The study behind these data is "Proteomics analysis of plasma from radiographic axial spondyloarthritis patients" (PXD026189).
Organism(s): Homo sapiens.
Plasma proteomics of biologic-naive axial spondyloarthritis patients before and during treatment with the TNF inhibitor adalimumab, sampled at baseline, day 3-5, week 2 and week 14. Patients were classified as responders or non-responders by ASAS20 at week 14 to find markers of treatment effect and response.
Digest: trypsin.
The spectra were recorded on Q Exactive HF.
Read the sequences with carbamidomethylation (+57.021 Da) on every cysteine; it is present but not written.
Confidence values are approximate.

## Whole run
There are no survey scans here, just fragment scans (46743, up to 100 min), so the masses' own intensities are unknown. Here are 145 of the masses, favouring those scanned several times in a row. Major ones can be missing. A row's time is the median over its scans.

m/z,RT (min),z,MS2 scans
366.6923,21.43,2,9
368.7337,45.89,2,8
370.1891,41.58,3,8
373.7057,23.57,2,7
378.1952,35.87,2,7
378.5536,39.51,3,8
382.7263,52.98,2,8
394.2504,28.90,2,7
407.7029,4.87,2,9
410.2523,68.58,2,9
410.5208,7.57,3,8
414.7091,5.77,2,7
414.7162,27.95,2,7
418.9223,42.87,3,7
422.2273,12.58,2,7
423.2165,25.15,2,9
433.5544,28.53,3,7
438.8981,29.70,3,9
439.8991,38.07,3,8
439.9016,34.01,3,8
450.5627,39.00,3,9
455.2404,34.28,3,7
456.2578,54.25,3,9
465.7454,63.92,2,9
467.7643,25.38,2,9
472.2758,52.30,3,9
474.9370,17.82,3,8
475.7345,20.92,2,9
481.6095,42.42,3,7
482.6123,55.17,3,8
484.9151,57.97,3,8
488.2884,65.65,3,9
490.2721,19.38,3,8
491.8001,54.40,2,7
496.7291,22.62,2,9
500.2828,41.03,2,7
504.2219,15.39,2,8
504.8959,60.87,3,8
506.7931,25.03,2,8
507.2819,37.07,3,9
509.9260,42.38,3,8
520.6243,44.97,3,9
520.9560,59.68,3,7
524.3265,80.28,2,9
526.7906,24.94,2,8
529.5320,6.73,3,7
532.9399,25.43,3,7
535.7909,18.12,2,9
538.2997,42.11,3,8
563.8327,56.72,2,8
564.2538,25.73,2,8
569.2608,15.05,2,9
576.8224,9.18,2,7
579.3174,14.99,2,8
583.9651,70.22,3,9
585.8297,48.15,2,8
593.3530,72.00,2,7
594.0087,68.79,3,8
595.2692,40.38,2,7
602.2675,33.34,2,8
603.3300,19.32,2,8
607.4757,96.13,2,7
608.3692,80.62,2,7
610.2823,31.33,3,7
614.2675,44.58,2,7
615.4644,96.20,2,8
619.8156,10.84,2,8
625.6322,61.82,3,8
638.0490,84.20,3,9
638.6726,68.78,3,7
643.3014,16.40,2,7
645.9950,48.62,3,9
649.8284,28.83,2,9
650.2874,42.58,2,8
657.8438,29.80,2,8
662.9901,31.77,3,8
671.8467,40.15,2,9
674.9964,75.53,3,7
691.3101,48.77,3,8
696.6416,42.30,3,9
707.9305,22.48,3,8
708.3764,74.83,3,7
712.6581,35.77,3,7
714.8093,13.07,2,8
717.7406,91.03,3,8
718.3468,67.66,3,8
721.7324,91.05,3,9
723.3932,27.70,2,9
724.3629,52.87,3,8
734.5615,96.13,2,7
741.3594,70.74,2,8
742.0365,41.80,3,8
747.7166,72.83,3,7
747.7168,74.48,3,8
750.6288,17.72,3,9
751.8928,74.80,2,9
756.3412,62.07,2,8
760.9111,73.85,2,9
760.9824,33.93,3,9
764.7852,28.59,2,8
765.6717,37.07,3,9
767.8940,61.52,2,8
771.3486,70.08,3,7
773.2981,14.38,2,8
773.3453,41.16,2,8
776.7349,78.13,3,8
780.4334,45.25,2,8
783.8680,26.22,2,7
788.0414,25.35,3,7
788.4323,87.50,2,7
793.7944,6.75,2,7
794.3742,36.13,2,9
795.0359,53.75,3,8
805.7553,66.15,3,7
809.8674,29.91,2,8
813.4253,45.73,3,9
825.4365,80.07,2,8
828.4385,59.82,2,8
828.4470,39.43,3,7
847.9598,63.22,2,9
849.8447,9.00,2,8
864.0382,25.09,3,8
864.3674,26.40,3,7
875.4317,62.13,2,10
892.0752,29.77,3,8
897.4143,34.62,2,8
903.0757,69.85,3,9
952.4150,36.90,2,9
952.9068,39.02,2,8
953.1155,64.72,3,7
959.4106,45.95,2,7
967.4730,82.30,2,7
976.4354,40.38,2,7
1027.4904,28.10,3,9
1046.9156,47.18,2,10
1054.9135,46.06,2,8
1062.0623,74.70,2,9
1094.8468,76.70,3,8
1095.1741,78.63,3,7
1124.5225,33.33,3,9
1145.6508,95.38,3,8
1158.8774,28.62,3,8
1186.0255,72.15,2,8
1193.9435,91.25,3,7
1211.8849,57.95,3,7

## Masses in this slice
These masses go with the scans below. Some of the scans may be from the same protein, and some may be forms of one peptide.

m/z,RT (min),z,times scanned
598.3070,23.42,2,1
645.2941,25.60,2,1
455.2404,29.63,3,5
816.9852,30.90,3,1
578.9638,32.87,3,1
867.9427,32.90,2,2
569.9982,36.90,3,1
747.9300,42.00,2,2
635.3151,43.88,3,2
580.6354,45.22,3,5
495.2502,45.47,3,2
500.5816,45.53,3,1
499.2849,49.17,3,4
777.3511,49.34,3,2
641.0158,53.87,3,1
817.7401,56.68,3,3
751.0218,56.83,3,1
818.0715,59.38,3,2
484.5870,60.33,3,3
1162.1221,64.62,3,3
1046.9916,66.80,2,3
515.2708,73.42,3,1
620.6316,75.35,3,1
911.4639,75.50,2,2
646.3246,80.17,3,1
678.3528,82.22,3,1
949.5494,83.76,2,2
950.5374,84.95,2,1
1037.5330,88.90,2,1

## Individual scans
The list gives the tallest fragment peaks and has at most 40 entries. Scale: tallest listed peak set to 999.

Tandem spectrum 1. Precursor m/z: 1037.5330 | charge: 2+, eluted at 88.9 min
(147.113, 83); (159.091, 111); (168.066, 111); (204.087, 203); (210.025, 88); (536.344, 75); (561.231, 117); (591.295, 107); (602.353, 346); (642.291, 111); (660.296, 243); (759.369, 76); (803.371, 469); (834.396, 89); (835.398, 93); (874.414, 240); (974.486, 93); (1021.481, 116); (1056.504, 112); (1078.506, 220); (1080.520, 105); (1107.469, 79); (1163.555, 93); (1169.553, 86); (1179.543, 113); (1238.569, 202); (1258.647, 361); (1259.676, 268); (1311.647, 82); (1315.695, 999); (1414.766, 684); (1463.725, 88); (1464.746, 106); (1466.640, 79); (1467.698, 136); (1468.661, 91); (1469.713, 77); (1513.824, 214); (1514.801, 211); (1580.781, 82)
Leading candidate: ASSQ(deam)WVVGPSYFVEYLIK
ID confidence: 0.85
Next best: other [0.15]
From: Fetuin-B (FETUB, Q9UGM5)
Peak annotations:
- 147.113: y1+
- 159.091: immonium W
- 536.344: y4+
- 561.231: b5+
- 642.291: b6-H2O+
- 660.296: b6+
- 759.369: b7+
- 1163.555: b11+
- 1315.695: y11+
- 1414.766: y12+
- 1513.824: y13+

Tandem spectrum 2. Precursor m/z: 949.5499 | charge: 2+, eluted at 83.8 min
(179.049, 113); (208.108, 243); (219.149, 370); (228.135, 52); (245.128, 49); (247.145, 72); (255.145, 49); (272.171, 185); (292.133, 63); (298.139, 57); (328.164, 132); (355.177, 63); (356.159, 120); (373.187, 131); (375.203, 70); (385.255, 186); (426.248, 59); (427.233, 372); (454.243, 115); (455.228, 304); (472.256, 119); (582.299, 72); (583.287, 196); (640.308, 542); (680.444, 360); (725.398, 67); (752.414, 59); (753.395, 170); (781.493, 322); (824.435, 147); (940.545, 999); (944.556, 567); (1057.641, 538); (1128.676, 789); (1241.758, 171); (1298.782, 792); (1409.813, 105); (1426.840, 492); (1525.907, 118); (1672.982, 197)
Leading candidate: QPFVQGLALYTPVVLPR
ID confidence: 0.99
From: Angiotensinogen (AGT, P01019)
Peak annotations:
- 208.108: b2-H2O+
- 219.149: int(FV-CO)
- 228.135: int(VQ)
- 245.128: int(PF)
- 247.145: int(FV)
- 255.145: y2-NH3+
- 272.171: y2+
- 355.177: b3-H2O+
- 356.159: b3-NH3+
- 373.187: b3+
- 375.203: int(FVQ)
- 385.255: y3+
- 454.243: b4-H2O+
- 455.228: b4-NH3+
- 472.256: b4+
- 582.299: b5-H2O+
- 583.287: b5-NH3+
- 640.308: b6-NH3+
- 680.444: y6+
- 752.414: b7-H2O+
- 753.395: b7-NH3+
- 781.493: y7+
- 824.435: b8-NH3+
- 940.545: p-H2O++
- 944.556: y8+
- 1057.641: y9+
- 1128.676: y10+
- 1241.758: y11+
- 1298.782: y12+
- 1409.813: y13-NH3+
- 1426.840: y13+
- 1525.907: y14+
- 1672.982: y15+

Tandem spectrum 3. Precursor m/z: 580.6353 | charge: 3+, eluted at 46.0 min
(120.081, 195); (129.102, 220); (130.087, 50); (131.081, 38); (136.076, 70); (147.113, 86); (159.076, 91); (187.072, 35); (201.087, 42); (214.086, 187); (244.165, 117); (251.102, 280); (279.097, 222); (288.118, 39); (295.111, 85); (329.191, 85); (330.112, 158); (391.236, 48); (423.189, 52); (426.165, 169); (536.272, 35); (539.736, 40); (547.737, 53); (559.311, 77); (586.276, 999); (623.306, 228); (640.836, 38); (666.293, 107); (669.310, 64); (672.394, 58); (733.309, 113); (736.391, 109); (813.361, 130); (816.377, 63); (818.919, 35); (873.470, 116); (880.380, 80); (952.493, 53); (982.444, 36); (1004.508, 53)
Leading candidate: IKVTTSQDMLSIM(ox)EK
ID confidence: 0.99
From: Plasma protease C1 inhibitor (SERPING1, P05155)
Peak annotations:
- 129.102: y1-H2O+
- 130.087: y1-NH3+
- 147.113: y1+
- 423.189: y3+
- 536.272: y4+
- 559.311: y5-CH4SO+
- 623.306: y5+
- 672.394: y6-CH4SO+
- 736.391: y6+
- 873.470: b8+
- 1004.508: b9+
Likely interfering peptide: DYFM(ox)PCPGR/2 at m/z 579.74, with b2+ 279.097, y3+ 329.191, b3+ 426.165, y5+ 586.276, y6+ 733.309, y7+ 880.380

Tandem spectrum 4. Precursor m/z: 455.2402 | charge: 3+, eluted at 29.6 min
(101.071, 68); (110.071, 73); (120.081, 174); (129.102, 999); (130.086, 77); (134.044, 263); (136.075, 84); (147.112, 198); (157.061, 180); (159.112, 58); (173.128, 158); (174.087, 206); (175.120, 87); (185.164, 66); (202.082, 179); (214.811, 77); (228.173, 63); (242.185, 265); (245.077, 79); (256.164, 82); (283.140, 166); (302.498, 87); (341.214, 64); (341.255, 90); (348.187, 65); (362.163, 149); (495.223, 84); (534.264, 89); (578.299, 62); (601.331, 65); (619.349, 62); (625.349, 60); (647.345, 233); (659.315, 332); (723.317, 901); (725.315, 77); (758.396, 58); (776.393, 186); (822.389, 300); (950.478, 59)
Leading candidate: NSVIKVPMM(ox)NSK
ID confidence: 0.90
Next best: NSVIKVPM(ox)MNSK [0.05]
Too few site-determining ions to place the modification firmly.
From: Plasma protease C1 inhibitor (SERPING1, P05155)
Peak annotations under the best match:
- 129.102: y1-H2O+
- 130.086: y1-NH3+
- 147.112: y1+
- 174.087: a2+
- 202.082: b2+
- 283.140: b3-H2O+
- 341.255: int(VIK)
- 348.187: y3+
- 362.163: y6++
- 495.223: y4+
- 659.315: y6-CH4SO+
- 723.317: y6+
- 822.389: y7+
- 950.478: y8+

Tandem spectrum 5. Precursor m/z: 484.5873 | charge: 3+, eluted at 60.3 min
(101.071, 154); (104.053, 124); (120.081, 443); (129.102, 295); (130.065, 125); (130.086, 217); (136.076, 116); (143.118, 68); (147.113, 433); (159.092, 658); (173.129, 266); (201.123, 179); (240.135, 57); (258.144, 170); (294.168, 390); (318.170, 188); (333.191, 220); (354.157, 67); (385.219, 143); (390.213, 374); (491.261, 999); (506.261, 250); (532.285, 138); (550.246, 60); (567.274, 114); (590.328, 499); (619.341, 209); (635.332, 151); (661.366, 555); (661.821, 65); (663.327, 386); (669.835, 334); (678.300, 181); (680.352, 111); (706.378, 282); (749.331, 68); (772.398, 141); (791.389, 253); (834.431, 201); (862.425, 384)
Leading candidate: IDRFMQAVTGWK
ID confidence: 0.99
From: Angiotensinogen (AGT, P01019)
Peak annotations:
- 101.071: immonium Q
- 104.053: immonium M
- 120.081: immonium F
- 129.102: y1-H2O+
- 130.086: y1-NH3+
- 147.113: y1+
- 159.092: immonium W
- 201.123: a2+
- 240.135: int(VTG-H2O)
- 258.144: int(VTG)
- 333.191: y2+
- 385.219: b3+
- 390.213: y3+
- 491.261: y4+
- 532.285: b4+
- 550.246: int(DRFM)
- 590.328: y5+
- 635.332: a5+
- 661.366: y6+
- 663.327: b5+
- 669.835: y11++
- 772.398: y7-NH3+
- 791.389: b6+
- 834.431: a7+
- 862.425: b7+

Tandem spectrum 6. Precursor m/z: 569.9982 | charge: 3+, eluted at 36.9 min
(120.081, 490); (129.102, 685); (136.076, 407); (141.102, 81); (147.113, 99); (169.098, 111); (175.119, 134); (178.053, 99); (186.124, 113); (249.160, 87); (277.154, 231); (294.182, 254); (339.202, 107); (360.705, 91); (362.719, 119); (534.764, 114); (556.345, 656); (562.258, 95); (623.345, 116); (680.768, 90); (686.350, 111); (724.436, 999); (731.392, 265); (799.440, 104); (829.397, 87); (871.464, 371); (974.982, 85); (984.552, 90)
Leading candidate: GKPKDPTFIPAPIQAK
ID confidence: 0.90
From: Angiotensinogen (AGT, P01019)
Peak annotations:
- 120.081: immonium F
- 129.102: y1-H2O+
- 147.113: y1+
- 169.098: b2-NH3+
- 186.124: b2+
- 339.202: int(PIQ)
- 362.719: y7++
- 556.345: y5+
- 623.345: b6+
- 686.350: int(PKDPTF)
- 724.436: y7+
- 871.464: b8+
- 984.552: b9+

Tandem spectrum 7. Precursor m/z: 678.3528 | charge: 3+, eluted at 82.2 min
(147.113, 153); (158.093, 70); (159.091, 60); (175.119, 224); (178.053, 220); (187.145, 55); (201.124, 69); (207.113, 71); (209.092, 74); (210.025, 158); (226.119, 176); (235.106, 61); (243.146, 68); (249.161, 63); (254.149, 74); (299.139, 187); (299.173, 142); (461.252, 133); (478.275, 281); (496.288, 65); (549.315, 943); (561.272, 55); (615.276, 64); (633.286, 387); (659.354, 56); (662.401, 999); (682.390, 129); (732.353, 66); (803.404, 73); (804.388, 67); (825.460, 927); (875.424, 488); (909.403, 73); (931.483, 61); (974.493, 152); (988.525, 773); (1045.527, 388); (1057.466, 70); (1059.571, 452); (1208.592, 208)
Leading candidate: NKPGVYTDVAYYLAW(kyn)IR
ID confidence: 0.90
From: Coagulation factor XII (F12, P00748)
Peak annotations:
- 158.093: y1-NH3+
- 159.091: immonium W
- 175.119: y1+
- 207.113: int(AY-CO)
- 226.119: b2-NH3+
- 235.106: int(AY)
- 243.146: b2+
- 254.149: int(PGV)
- 461.252: y3-NH3+
- 478.275: y3+
- 496.288: b5+
- 549.315: y4+
- 633.286: int(PGVYTD)
- 659.354: b6+
- 662.401: y5+
- 825.460: y6+
- 875.424: b8+
- 974.493: b9+
- 988.525: y7+
- 1045.527: b10+
- 1059.571: y8+
- 1208.592: b11+

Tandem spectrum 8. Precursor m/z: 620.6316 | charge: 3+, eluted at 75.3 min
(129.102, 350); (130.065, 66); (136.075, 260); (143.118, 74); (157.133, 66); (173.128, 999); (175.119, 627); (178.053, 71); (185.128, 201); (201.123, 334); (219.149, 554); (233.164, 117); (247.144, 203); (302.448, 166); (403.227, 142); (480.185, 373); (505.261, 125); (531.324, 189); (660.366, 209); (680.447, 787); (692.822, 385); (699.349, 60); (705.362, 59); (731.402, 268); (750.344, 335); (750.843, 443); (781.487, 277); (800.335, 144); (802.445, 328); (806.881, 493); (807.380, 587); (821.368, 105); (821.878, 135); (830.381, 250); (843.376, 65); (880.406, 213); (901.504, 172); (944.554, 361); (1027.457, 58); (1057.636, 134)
Leading candidate: SLDFTELDVAAEKIDR with a potassium ion in place of a proton (+37.956 Da); the site is not settled
ID confidence: 0.90
From: Angiotensinogen (AGT, P01019)
Peak annotations:
- 173.128: a2+
- 175.119: y1+
- 201.123: b2+
- 403.227: y3+
- 531.324: y4+
- 660.366: y5+
- 731.402: y6+
- 802.445: y7+
- 821.368: y14-H2O++
- 821.878: y14-NH3++
- 830.381: y14++
- 843.376: b15++
- 901.504: y8+

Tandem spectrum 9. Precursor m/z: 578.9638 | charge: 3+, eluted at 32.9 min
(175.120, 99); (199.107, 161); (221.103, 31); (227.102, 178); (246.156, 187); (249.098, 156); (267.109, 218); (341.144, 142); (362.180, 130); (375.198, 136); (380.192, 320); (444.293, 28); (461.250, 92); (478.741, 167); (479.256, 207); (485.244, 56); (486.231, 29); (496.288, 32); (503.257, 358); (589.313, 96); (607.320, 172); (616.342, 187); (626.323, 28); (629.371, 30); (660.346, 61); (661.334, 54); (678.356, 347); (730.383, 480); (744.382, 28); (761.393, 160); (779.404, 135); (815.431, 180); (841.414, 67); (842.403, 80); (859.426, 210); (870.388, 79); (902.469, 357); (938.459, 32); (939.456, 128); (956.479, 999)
Leading candidate: EHLVQATPENLQEAR
ID confidence: 0.99
From: Inter-alpha-trypsin inhibitor heavy chain H3 (ITIH3, Q06033)
Peak annotations:
- 175.120: y1+
- 199.107: int(TP)
- 227.102: int(PE)
- 246.156: y2+
- 249.098: b2-H2O+
- 267.109: b2+
- 341.144: int(PEN)
- 362.180: b3-H2O+
- 375.198: y3+
- 380.192: b3+
- 461.250: b4-H2O+
- 478.741: y8++
- 479.256: b4+
- 485.244: y4-H2O+
- 486.231: y4-NH3+
- 503.257: y4+
- 589.313: b5-H2O+
- 607.320: b5+
- 616.342: y5+
- 660.346: b6-H2O+
- 661.334: b6-NH3+
- 678.356: b6+
- 730.383: y6+
- 761.393: b7-H2O+
- 779.404: b7+
- 841.414: y7-H2O+
- 842.403: y7-NH3+
- 859.426: y7+
- 938.459: y8-H2O+
- 939.456: y8-NH3+
- 956.479: y8+
Likely interfering peptide: AAISGENAGLVR/2 at m/z 579.32, with y4+ 444.293, y6+ 629.371, y8+ 815.431, y9+ 902.469

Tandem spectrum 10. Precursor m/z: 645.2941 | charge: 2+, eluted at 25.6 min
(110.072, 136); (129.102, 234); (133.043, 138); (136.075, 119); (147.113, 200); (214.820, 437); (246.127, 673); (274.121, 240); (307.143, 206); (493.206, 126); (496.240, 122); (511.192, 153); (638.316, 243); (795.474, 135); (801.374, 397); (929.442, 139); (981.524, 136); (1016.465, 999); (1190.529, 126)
Leading candidate: ICSQYAAYGKE
ID confidence: 0.99
From: Vitamin D-binding protein (GC, Q3MHN5, Bos taurus), a common contaminant
Peak annotations:
- 133.043: immonium C(cam)
- 136.075: immonium Y
- 246.127: a2+
- 274.121: b2+
- 496.240: y4+
- 638.316: y6+
- 801.374: y7+
- 929.442: y8+
- 1016.465: y9+

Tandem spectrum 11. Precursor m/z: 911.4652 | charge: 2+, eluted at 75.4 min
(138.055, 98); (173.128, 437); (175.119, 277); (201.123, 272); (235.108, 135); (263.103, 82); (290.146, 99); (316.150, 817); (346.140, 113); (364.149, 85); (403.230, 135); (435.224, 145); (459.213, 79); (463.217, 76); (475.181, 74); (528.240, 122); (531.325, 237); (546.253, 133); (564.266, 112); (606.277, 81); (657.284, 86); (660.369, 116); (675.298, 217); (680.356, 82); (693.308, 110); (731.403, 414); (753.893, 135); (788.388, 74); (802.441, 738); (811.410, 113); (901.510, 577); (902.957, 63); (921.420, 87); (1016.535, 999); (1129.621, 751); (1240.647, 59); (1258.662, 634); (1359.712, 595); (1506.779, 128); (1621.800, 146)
Compared with scan 8, this peptide measures about 37.96 Da lighter. Recurring here: that scan's b2+, y1+, y3+, y4+, y5+, y6+, y7+ and y8+. Moved by the same mass, divided by the ion's charge: that scan's y14++ to 811.410.
Leading candidate: SLDFTELDVAAEKIDR
ID confidence: 0.99
From: Angiotensinogen (AGT, P01019)
Peak annotations:
- 173.128: a2+
- 175.119: y1+
- 201.123: b2+
- 235.108: int(DF-CO)
- 263.103: int(DF)
- 290.146: y2+
- 316.150: b3+
- 346.140: int(DFT-H2O)
- 364.149: int(DFT)
- 403.230: y3+
- 435.224: a4+
- 463.217: b4+
- 531.325: y4+
- 546.253: b5-H2O+
- 564.266: b5+
- 660.369: y5+
- 675.298: b6-H2O+
- 680.356: y12++
- 693.308: b6+
- 731.403: y6+
- 753.893: y13++
- 788.388: b7-H2O+
- 802.441: y7+
- 811.410: y14++
- 901.510: y8+
- 902.957: p-NH3++
- 921.420: b8+
- 1016.535: y9+
- 1129.621: y10+
- 1240.647: y11-H2O+
- 1258.662: y11+
- 1359.712: y12+
- 1506.779: y13+
- 1621.800: y14+

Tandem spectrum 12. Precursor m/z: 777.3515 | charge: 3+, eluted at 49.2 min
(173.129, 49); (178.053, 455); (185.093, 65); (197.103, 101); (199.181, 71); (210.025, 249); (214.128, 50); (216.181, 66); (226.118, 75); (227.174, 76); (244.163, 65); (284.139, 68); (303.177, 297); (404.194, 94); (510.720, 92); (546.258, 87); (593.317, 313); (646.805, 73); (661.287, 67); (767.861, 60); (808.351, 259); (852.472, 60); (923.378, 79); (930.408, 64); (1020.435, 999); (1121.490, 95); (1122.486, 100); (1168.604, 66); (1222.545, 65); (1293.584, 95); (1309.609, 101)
Leading candidate: GRPGPQPWCATTPN(deam)FDQDQR with an M+1 precursor
ID confidence: 0.90
From: Coagulation factor XII (F12, P00748)
Peak annotations:
- 197.103: b2-NH3+
- 214.128: b2+
- 226.118: int(PQ)
- 284.139: int(PW)
- 303.177: y2+
- 510.720: y8++
- 546.258: y4+
- 593.317: b6+
- 646.805: b12-NH3++
- 661.287: y5+
- 808.351: y6+
- 923.378: y7+
- 1020.435: y8+
- 1121.490: y9+
- 1122.486: y9+ M+1
- 1222.545: y10+
- 1293.584: y11+
- 1309.609: b12+

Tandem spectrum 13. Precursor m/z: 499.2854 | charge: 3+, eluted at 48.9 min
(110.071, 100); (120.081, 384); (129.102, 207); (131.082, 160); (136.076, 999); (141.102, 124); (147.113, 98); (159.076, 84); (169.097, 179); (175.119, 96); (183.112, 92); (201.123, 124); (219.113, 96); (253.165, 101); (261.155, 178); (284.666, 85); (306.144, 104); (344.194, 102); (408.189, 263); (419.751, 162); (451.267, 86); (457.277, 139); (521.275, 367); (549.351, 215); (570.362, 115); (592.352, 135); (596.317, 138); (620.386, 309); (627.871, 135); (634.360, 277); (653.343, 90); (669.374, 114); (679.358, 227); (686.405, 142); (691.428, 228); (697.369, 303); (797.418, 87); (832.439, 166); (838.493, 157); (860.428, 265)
Leading candidate: GSPAIN(deam)VAVHVFRK
ID confidence: 0.75
Next best: other [0.25]
From: Transthyretin (TTR, P02766), if the peptide is right
Peak annotations:
- 110.071: immonium H
- 120.081: immonium F
- 129.102: y1-H2O+
- 147.113: y1+
- 451.267: y12+++
- 549.351: y4+
- 592.352: y10++
- 627.871: y11++
- 686.405: y5+

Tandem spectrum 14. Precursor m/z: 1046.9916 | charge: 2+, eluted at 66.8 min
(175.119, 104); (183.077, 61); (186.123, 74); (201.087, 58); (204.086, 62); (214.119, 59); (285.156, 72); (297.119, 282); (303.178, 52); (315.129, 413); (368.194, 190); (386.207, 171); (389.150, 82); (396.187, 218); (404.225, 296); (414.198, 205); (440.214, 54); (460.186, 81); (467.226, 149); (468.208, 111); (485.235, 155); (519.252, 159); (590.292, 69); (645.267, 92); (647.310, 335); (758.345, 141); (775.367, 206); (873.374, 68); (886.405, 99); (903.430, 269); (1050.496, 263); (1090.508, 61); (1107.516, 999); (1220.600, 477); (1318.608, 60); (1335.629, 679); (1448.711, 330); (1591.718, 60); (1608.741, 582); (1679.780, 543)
Leading candidate: EANVACLDLGFQQGADTQR
ID confidence: 0.99
From: Complement factor I (CFI, P05156)
Peak annotations:
- 175.119: y1+
- 183.077: b2-H2O+
- 186.123: int(NV-CO)
- 201.087: b2+
- 214.119: int(NV)
- 285.156: int(ANV)
- 297.119: b3-H2O+
- 303.178: y2+
- 315.129: b3+
- 389.150: int(CLD)
- 396.187: b4-H2O+
- 404.225: y3+
- 414.198: b4+
- 460.186: int(ACLD)
- 467.226: b5-H2O+
- 468.208: b5-NH3+
- 485.235: b5+
- 519.252: y4+
- 590.292: y5+
- 645.267: b6+
- 647.310: y6+
- 758.345: b7+
- 775.367: y7+
- 873.374: b8+
- 886.405: y8-NH3+
- 903.430: y8+
- 1050.496: y9+
- 1107.516: y10+
- 1220.600: y11+
- 1318.608: b12+
- 1335.629: y12+
- 1448.711: y13+
- 1591.718: y14-NH3+
- 1608.741: y14+
- 1679.780: y15+

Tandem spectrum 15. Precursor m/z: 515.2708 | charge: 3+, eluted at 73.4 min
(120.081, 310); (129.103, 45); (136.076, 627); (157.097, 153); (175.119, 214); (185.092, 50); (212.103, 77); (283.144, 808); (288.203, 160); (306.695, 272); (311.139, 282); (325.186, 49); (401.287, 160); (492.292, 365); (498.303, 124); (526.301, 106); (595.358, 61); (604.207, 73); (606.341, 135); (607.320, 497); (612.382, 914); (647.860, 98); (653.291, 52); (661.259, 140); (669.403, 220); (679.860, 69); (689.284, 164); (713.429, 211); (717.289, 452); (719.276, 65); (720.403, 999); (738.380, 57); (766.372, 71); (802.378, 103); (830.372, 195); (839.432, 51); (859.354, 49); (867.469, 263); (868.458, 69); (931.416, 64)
Leading candidate: YGKCRHENLPLR with an M+1 precursor
ID confidence: 0.45
Next best: other [0.55]
From: Zinc finger protein 85 (ZNF85, Q03923), if the peptide is right
Peak annotations:
- 136.076: immonium Y
- 175.119: y1+
- 288.203: y2+
- 306.695: y5++
- 325.186: int(NLP)
- 595.358: y5-NH3+
- 612.382: y5+
- 802.378: b6+
- 931.416: b7+

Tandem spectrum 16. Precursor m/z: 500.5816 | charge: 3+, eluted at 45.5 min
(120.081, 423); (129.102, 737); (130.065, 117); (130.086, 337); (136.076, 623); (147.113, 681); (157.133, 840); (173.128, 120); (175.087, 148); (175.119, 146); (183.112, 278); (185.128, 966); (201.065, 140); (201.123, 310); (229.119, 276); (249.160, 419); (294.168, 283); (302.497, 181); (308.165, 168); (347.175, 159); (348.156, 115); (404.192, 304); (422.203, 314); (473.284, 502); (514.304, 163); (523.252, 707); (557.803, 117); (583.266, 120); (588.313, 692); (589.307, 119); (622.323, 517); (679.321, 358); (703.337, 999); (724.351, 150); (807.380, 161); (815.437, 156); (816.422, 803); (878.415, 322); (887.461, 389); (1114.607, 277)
Leading candidate: IDRFM(ox)QAVTGW(diox)K
ID confidence: 0.90
From: Angiotensinogen (AGT, P01019)
Peak annotations:
- 120.081: immonium F
- 129.102: y1-H2O+
- 130.086: y1-NH3+
- 147.113: y1+
- 201.123: a2+
- 229.119: b2+
- 348.156: y2-NH3+
- 404.192: b6++
- 422.203: y3+
- 523.252: y4+
- 622.323: y5+
- 679.321: b5+
- 807.380: b6+
- 878.415: b7+

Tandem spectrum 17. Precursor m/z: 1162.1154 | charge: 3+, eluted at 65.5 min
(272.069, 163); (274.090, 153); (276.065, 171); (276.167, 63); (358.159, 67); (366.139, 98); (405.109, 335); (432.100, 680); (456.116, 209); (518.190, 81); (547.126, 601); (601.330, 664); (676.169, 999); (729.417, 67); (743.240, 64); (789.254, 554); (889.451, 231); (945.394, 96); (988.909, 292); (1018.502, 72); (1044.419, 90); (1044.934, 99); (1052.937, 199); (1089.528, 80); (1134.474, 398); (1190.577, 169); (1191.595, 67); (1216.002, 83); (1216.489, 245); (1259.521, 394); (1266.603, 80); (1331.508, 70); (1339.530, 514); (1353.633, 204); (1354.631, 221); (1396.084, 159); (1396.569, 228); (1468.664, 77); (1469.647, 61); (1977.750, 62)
Leading candidate: CQCDELCSYYQSCCTDYTAECKPQ(deam)VTR with an M+1 precursor
ID confidence: 0.65
Next best: Q(deam)CCDELCSYYQSCCTDYTAECKPQ(deam)VTR [0.20]; other [0.15]
From: Vitronectin (VTN, P04004), if the peptide is right
Peak annotations under the best match:
- 272.069: b2-NH3+
- 276.065: int(CD)
- 276.167: y2+
- 358.159: int(DEL)
- 405.109: int(CDE)
- 432.100: b3-NH3+
- 518.190: int(CDEL)
- 547.126: b4-NH3+
- 601.330: y5+
- 676.169: b5-NH3+
- 729.417: y6+
- 789.254: b6-NH3+
- 889.451: y7+
- 945.394: y15++
- 988.909: y16++
- 1018.502: y8+
- 1044.419: y17-NH3++
- 1052.937: y17++
- 1089.528: y9+
- 1134.474: y18++
- 1190.577: y10+
- 1216.002: y19++
- 1259.521: y20++
- 1339.530: y21++
- 1353.633: y11+
- 1354.631: y11+ M+1
- 1396.084: y22++
- 1468.664: y12+

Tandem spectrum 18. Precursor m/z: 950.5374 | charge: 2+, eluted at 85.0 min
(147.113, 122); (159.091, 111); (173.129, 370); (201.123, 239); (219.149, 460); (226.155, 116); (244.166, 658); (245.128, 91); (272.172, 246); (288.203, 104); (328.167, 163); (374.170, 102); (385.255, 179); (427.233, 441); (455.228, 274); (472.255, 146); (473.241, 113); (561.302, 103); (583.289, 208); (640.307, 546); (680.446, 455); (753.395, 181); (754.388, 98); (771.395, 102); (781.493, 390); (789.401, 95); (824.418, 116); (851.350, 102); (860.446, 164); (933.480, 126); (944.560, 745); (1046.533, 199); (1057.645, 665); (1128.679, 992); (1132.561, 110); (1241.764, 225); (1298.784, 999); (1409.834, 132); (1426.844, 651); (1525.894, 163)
Leading candidate: Q(deam)PFVQGLALYTPVVLPR with an M+1 precursor
ID confidence: 0.90
From: Angiotensinogen (AGT, P01019)
Peak annotations:
- 245.128: int(PF)
- 272.172: y2+
- 374.170: b3+
- 385.255: y3+
- 455.228: b4-H2O+
- 472.255: int(PFVQ)
- 473.241: b4+
- 583.289: b5-H2O+
- 640.307: b6-H2O+
- 680.446: y6+
- 753.395: b7-H2O+
- 781.493: y7+
- 944.560: y8+
- 1057.645: y9+
- 1128.679: y10+
- 1241.764: y11+
- 1298.784: y12+
- 1426.844: y13+

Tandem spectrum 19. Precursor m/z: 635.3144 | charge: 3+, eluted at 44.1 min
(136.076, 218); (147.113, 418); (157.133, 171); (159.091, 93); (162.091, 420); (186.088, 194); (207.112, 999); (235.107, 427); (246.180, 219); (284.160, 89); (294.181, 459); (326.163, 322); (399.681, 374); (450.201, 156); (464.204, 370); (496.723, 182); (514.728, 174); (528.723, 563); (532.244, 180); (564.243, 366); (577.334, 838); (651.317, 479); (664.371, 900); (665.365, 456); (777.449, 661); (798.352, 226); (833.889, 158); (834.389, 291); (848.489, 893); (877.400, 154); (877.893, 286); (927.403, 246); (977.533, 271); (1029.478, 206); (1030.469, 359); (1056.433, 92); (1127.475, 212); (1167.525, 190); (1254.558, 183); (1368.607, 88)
Leading candidate: HRLEDM(ox)EQ(deam)ALSPSVFK
ID confidence: 0.99
From: Plasma protease C1 inhibitor (SERPING1, P05155)
Peak annotations:
- 147.113: y1+
- 284.160: int(PSV)
- 294.181: y2+
- 326.163: b5++
- 399.681: b6++
- 464.204: b7++
- 528.723: b8++
- 564.243: b9++
- 577.334: y5+
- 651.317: b5+
- 664.371: y6+
- 777.449: y7+
- 798.352: b6+
- 848.489: y8+
- 927.403: b7+
- 977.533: y9+
- 1056.433: b8+
- 1127.475: b9+

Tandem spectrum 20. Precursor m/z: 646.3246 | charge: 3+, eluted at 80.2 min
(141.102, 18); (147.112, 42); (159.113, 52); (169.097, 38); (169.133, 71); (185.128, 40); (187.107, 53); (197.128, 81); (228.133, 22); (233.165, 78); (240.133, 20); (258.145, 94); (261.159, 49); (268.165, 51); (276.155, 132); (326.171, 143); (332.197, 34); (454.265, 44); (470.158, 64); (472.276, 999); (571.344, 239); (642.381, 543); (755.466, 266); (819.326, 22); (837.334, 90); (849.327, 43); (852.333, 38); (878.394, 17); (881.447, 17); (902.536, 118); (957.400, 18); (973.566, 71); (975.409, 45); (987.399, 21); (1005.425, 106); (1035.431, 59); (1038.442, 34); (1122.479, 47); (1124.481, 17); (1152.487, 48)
Leading candidate: unidentified

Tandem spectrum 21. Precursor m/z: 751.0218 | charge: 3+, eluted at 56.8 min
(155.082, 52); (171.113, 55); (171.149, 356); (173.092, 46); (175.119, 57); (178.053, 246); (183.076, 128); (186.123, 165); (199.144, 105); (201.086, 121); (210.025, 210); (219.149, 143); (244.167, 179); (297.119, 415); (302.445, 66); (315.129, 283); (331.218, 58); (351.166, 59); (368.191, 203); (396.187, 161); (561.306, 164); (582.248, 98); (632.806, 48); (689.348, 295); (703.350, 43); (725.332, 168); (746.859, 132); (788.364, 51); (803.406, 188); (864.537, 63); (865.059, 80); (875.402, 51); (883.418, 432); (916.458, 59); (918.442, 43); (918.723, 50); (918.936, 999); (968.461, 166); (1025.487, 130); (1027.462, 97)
Leading candidate: EANVACLDLGFQQGADTQ(deam)RR with an M+1 precursor
ID confidence: 0.90
From: Complement factor I (CFI, P05156)
Peak annotations:
- 171.113: int(VA)
- 173.092: a2+
- 175.119: y1+
- 183.076: b2-H2O+
- 201.086: b2+
- 297.119: b3-H2O+
- 315.129: b3+
- 331.218: y2+
- 396.187: b4-H2O+
- 561.306: y4+
- 632.806: y11++
- 689.348: y12++
- 746.859: y13++
- 803.406: y14++
- 883.418: y15++
- 918.936: y16++
- 968.461: y17++
- 1025.487: y18++

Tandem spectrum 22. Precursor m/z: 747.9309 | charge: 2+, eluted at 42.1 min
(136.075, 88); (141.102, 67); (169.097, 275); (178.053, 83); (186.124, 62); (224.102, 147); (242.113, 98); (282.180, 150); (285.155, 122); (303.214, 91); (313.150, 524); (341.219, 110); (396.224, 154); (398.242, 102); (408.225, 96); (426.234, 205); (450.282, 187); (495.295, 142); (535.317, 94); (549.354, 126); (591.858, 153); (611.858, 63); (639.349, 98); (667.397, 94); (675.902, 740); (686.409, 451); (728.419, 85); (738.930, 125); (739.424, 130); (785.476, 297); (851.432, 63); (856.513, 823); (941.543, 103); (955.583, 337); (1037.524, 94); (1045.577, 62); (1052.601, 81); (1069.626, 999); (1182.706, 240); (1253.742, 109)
Leading candidate: GSPAINVAVHVFRK
ID confidence: 0.99
From: Transthyretin (TTR, P02766)
Peak annotations:
- 141.102: int(PA-CO)
- 169.097: int(PA)
- 224.102: b3-H2O+
- 242.113: b3+
- 282.180: int(PAI)
- 285.155: a4+
- 303.214: y2+
- 313.150: b4+
- 396.224: int(PAIN)
- 398.242: a5+
- 408.225: b5-H2O+
- 426.234: b5+
- 450.282: y3+
- 495.295: int(PAINV)
- 535.317: y9++
- 549.354: y4+
- 591.858: y10++
- 639.349: b7+
- 675.902: y12++
- 686.409: y5+
- 738.930: p-H2O++
- 785.476: y6+
- 856.513: y7+
- 955.583: y8+
- 1045.577: b11+
- 1052.601: y9-NH3+
- 1069.626: y9+
- 1182.706: y10+
- 1253.742: y11+

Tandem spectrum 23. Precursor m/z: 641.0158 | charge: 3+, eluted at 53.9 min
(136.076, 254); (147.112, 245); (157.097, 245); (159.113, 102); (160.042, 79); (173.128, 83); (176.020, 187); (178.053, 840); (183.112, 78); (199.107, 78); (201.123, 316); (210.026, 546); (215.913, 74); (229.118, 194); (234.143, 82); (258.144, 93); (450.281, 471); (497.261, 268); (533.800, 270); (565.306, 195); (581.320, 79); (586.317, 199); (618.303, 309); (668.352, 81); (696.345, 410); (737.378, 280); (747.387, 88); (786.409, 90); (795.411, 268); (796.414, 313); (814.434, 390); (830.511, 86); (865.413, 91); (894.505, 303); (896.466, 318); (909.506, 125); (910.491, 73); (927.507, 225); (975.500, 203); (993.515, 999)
Leading candidate: no reliable match

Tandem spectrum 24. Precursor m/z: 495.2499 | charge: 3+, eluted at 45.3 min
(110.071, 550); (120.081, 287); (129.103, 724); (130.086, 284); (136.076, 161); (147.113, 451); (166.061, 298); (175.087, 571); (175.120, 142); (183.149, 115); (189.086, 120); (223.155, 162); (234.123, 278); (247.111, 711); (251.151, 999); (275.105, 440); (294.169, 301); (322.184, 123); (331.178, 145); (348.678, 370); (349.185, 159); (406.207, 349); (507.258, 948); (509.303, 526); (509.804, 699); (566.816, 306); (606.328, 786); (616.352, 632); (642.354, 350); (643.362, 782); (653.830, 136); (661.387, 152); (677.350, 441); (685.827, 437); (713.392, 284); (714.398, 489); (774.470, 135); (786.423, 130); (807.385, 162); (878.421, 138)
Against scan 16, the neutral mass is about 16.00 Da lighter. Shared peaks include scan 16's b6+, b7+ and y1+. Moved by the same mass: scan 16's y3+ to 406.207, y4+ to 507.258, y5+ to 606.328.
Leading candidate: IDRFM(ox)QAVTGW(ox)K
ID confidence: 0.90
From: Angiotensinogen (AGT, P01019)
Peak annotations:
- 120.081: immonium F
- 129.103: y1-H2O+
- 130.086: y1-NH3+
- 147.113: y1+
- 331.178: y2-H2O+
- 349.185: y2+
- 406.207: y3+
- 507.258: y4+
- 606.328: y5+
- 653.830: y11-CH4SO++
- 677.350: y6+
- 685.827: y11++
- 807.385: b6+
- 878.421: b7+

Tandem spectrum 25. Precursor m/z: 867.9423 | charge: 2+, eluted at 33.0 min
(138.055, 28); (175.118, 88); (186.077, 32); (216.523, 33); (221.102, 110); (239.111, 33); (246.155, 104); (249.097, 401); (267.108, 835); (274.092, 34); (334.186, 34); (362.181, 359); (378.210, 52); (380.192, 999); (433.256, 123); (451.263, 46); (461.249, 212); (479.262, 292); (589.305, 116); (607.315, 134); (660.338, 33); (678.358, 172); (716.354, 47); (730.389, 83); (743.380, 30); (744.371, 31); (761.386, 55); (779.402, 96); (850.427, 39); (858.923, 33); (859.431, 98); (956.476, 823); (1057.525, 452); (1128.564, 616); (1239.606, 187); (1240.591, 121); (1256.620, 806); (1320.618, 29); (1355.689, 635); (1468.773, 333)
The same neutral mass as scan 9, at another charge and at about the same time. Shared peaks include scan 9's b5+, b6+, b7+, y1+, y2+, y6+, y7+ and y8+.
Leading candidate: EHLVQATPENLQEAR
ID confidence: 0.99
From: Inter-alpha-trypsin inhibitor heavy chain H3 (ITIH3, Q06033)
Peak annotations:
- 175.118: y1+
- 239.111: a2+
- 246.155: y2+
- 249.097: b2-H2O+
- 267.108: b2+
- 362.181: b3-H2O+
- 380.192: b3+
- 451.263: a4+
- 461.249: b4-H2O+
- 479.262: b4+
- 589.305: b5-H2O+
- 607.315: b5+
- 678.358: b6+
- 730.389: y6+
- 761.386: b7-H2O+
- 779.402: b7+
- 859.431: y7+
- 956.476: y8+
- 1057.525: y9+
- 1128.564: y10+
- 1256.620: y11+
- 1355.689: y12+
- 1468.773: y13+

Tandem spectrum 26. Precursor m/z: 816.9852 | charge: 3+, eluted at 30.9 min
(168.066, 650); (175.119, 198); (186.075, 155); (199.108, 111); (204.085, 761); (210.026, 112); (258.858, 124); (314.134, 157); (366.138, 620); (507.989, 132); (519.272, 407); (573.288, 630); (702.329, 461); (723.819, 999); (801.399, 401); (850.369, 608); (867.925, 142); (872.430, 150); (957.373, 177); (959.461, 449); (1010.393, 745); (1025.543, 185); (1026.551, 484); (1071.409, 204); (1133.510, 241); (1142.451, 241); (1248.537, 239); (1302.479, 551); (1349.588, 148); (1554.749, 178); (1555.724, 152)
Leading candidate: CGEVRN(-nh3)EENACHCSEDCLAR
ID confidence: 0.35
Next best: other [0.65]
From: Autotaxin (ENPP2, Q13822), if the peptide is right
Peak annotations:
- 175.119: y1+
- 519.272: y4+
- 850.369: y7+
- 957.373: b8+
- 1010.393: y8+
- 1071.409: b9+
- 1142.451: b10+
- 1302.479: b11+

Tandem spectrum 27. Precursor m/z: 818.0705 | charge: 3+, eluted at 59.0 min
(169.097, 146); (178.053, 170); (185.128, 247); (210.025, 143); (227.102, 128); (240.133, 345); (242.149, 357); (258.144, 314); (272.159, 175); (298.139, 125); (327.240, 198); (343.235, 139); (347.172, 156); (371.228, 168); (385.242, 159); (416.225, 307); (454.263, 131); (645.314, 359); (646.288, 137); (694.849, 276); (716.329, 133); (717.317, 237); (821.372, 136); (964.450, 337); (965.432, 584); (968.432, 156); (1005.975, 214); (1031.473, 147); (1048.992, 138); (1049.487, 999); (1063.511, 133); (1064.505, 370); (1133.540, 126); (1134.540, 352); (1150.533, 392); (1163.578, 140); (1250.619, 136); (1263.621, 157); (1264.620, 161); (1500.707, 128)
Leading candidate: ALGISPFHEHAEVVFTAN(deam)DSGPR
ID confidence: 0.90
From: Transthyretin (TTR, P02766)
Peak annotations:
- 185.128: b2+
- 240.133: int(GIS-H2O)
- 242.149: b3+
- 258.144: int(GIS)
- 371.228: int(LGIS)
- 416.225: y4+
- 645.314: b12++
- 646.288: y6+
- 694.849: b13++
- 717.317: y7+
- 965.432: y9+
- 1005.975: y18++
- 1049.487: y19++
- 1064.505: y10+
- 1134.540: y21++
- 1163.578: y11+
- 1500.707: y14+

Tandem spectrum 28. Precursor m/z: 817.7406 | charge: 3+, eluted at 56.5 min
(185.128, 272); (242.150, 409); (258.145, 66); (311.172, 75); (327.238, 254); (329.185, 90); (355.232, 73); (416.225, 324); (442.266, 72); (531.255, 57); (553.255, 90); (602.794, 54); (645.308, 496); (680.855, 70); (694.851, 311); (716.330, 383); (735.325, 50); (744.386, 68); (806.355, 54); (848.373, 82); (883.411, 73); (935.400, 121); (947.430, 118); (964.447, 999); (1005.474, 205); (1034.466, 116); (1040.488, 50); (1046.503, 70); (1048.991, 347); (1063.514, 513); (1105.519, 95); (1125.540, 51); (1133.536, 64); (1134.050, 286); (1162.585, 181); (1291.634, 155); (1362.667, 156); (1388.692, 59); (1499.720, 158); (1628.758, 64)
Relative to scan 27, the neutral mass is about 0.99 Da lighter. The peaks in common include scan 27's b2+, b3+, b13++ and y4+. Shifted by that mass: scan 27's y7+ to 716.330, y9+ to 964.447, y10+ to 1063.514, y11+ to 1162.585, y14+ to 1499.720.
Leading candidate: ALGISPFHEHAEVVFTANDSGPR
ID confidence: 0.99
From: Transthyretin (TTR, P02766)
Peak annotations:
- 185.128: b2+
- 242.150: b3+
- 258.145: int(GIS)
- 327.238: a4+
- 355.232: b4+
- 416.225: y4+
- 442.266: b5+
- 531.255: y5+
- 694.851: b13++
- 716.330: y7+
- 744.386: b14++
- 883.411: y16++
- 947.430: y9-NH3+
- 964.447: y9+
- 1005.474: y18++
- 1040.488: y19-NH3++
- 1048.991: y19++
- 1063.514: y10+
- 1125.540: y21-NH3++
- 1134.050: y21++
- 1162.585: y11+
- 1291.634: y12+
- 1362.667: y13+
- 1388.692: b13+
- 1499.720: y14+
- 1628.758: y15+

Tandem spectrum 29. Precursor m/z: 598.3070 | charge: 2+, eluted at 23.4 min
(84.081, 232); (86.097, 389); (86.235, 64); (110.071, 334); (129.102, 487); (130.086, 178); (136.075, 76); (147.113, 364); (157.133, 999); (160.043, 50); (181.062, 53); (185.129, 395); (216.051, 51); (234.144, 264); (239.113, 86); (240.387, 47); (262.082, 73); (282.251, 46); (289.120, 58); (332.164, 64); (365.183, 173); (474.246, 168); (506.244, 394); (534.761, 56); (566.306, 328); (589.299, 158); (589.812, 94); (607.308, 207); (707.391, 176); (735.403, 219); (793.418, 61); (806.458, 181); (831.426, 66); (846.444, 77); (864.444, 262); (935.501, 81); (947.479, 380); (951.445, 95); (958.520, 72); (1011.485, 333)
Leading candidate: AIM(ox)EKLEMSK
ID confidence: 0.99
From: Plasma protease C1 inhibitor (SERPING1, P05155)
Peak annotations:
- 84.081: immonium K-NH3
- 86.097: immonium L/I
- 129.102: y1-H2O+
- 130.086: y1-NH3+
- 147.113: y1+
- 157.133: a2+
- 185.129: b2+
- 234.144: y2+
- 332.164: b3+
- 365.183: y3+
- 474.246: y8-CH4SO++
- 506.244: y8++
- 566.306: p-CH4SO++
- 589.299: b5+
- 607.308: y5+
- 735.403: y6+
- 831.426: b7+
- 846.444: y7-H2O+
- 864.444: y7+
- 947.479: y8-CH4SO+
- 1011.485: y8+

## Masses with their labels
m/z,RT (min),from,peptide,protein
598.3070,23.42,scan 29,AIM(ox)EKLEMSK,SERPING1
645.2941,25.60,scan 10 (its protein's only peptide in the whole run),ICSQYAAYGKE,"GC of Bos taurus, a contaminant (rests on one peptide)"
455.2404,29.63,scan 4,NSVIKVPMM(ox)NSK (site uncertain),SERPING1
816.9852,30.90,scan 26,CGEVRN(-nh3)EENACHCSEDCLAR (only a guess),"ENPP2, if the peptide is right"
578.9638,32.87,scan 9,EHLVQATPENLQEAR,ITIH3
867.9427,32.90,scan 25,EHLVQATPENLQEAR,ITIH3
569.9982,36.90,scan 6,GKPKDPTFIPAPIQAK,AGT
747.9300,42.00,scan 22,GSPAINVAVHVFRK,TTR
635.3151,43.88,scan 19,HRLEDM(ox)EQ(deam)ALSPSVFK,SERPING1
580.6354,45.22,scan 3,IKVTTSQDMLSIM(ox)EK,SERPING1
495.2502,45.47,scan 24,IDRFM(ox)QAVTGW(ox)K,AGT
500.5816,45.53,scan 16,IDRFM(ox)QAVTGW(diox)K,AGT
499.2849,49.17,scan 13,GSPAIN(deam)VAVHVFRK (uncertain),"TTR, if the peptide is right"
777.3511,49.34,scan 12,GRPGPQPWCATTPN(deam)FDQDQR with an M+1 precursor,F12
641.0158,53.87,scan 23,unassigned,-
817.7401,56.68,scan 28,ALGISPFHEHAEVVFTANDSGPR,TTR
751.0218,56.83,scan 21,EANVACLDLGFQQGADTQ(deam)RR with an M+1 precursor,CFI
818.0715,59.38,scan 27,ALGISPFHEHAEVVFTAN(deam)DSGPR,TTR
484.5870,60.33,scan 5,IDRFMQAVTGWK,AGT
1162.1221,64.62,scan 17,CQCDELCSYYQSCCTDYTAECKPQ(deam)VTR with an M+1 precursor (uncertain),"VTN, if the peptide is right"
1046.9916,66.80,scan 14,EANVACLDLGFQQGADTQR,CFI
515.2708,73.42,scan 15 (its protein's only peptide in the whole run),YGKCRHENLPLR with an M+1 precursor (only a guess),"ZNF85, if the peptide is right (rests on one peptide)"
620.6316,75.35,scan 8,"SLDFTELDVAAEKIDR, carrying a potassium ion in place of a proton (+37.956 Da) at an undetermined site",AGT
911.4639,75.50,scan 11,SLDFTELDVAAEKIDR,AGT
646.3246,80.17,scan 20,unassigned,-
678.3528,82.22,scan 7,NKPGVYTDVAYYLAW(kyn)IR,F12
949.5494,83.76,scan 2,QPFVQGLALYTPVVLPR,AGT
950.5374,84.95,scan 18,Q(deam)PFVQGLALYTPVVLPR with an M+1 precursor,AGT
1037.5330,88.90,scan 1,ASSQ(deam)WVVGPSYFVEYLIK,FETUB

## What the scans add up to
- Scans 2, 5, 6, 8, 11, 16, 18 and 24: 4 peptides of Angiotensinogen (AGT, P01019). These scans cover residues 51-66 and 212-253 of its 476 residues.
- Scans 3, 4, 19 and 29: 4 peptides of Plasma protease C1 inhibitor (SERPING1, P05155). These scans cover residues 317-328, 365-390 and 401-415 of its 500 residues.
- Scans 7 and 12: 2 peptides of Coagulation factor XII (F12, P00748). These scans cover residues 65-84 and 594-610 of its 615 residues.
- Scans 14 and 21: 2 peptides of Complement factor I (CFI, P05156). These scans cover residues 149-168 of its 583 residues.
- Scans 22, 27 and 28: 2 peptides of Transthyretin (TTR, P02766). These scans cover residues 42-55 and 101-123 of its 147 residues. Scan 13 may belong here too.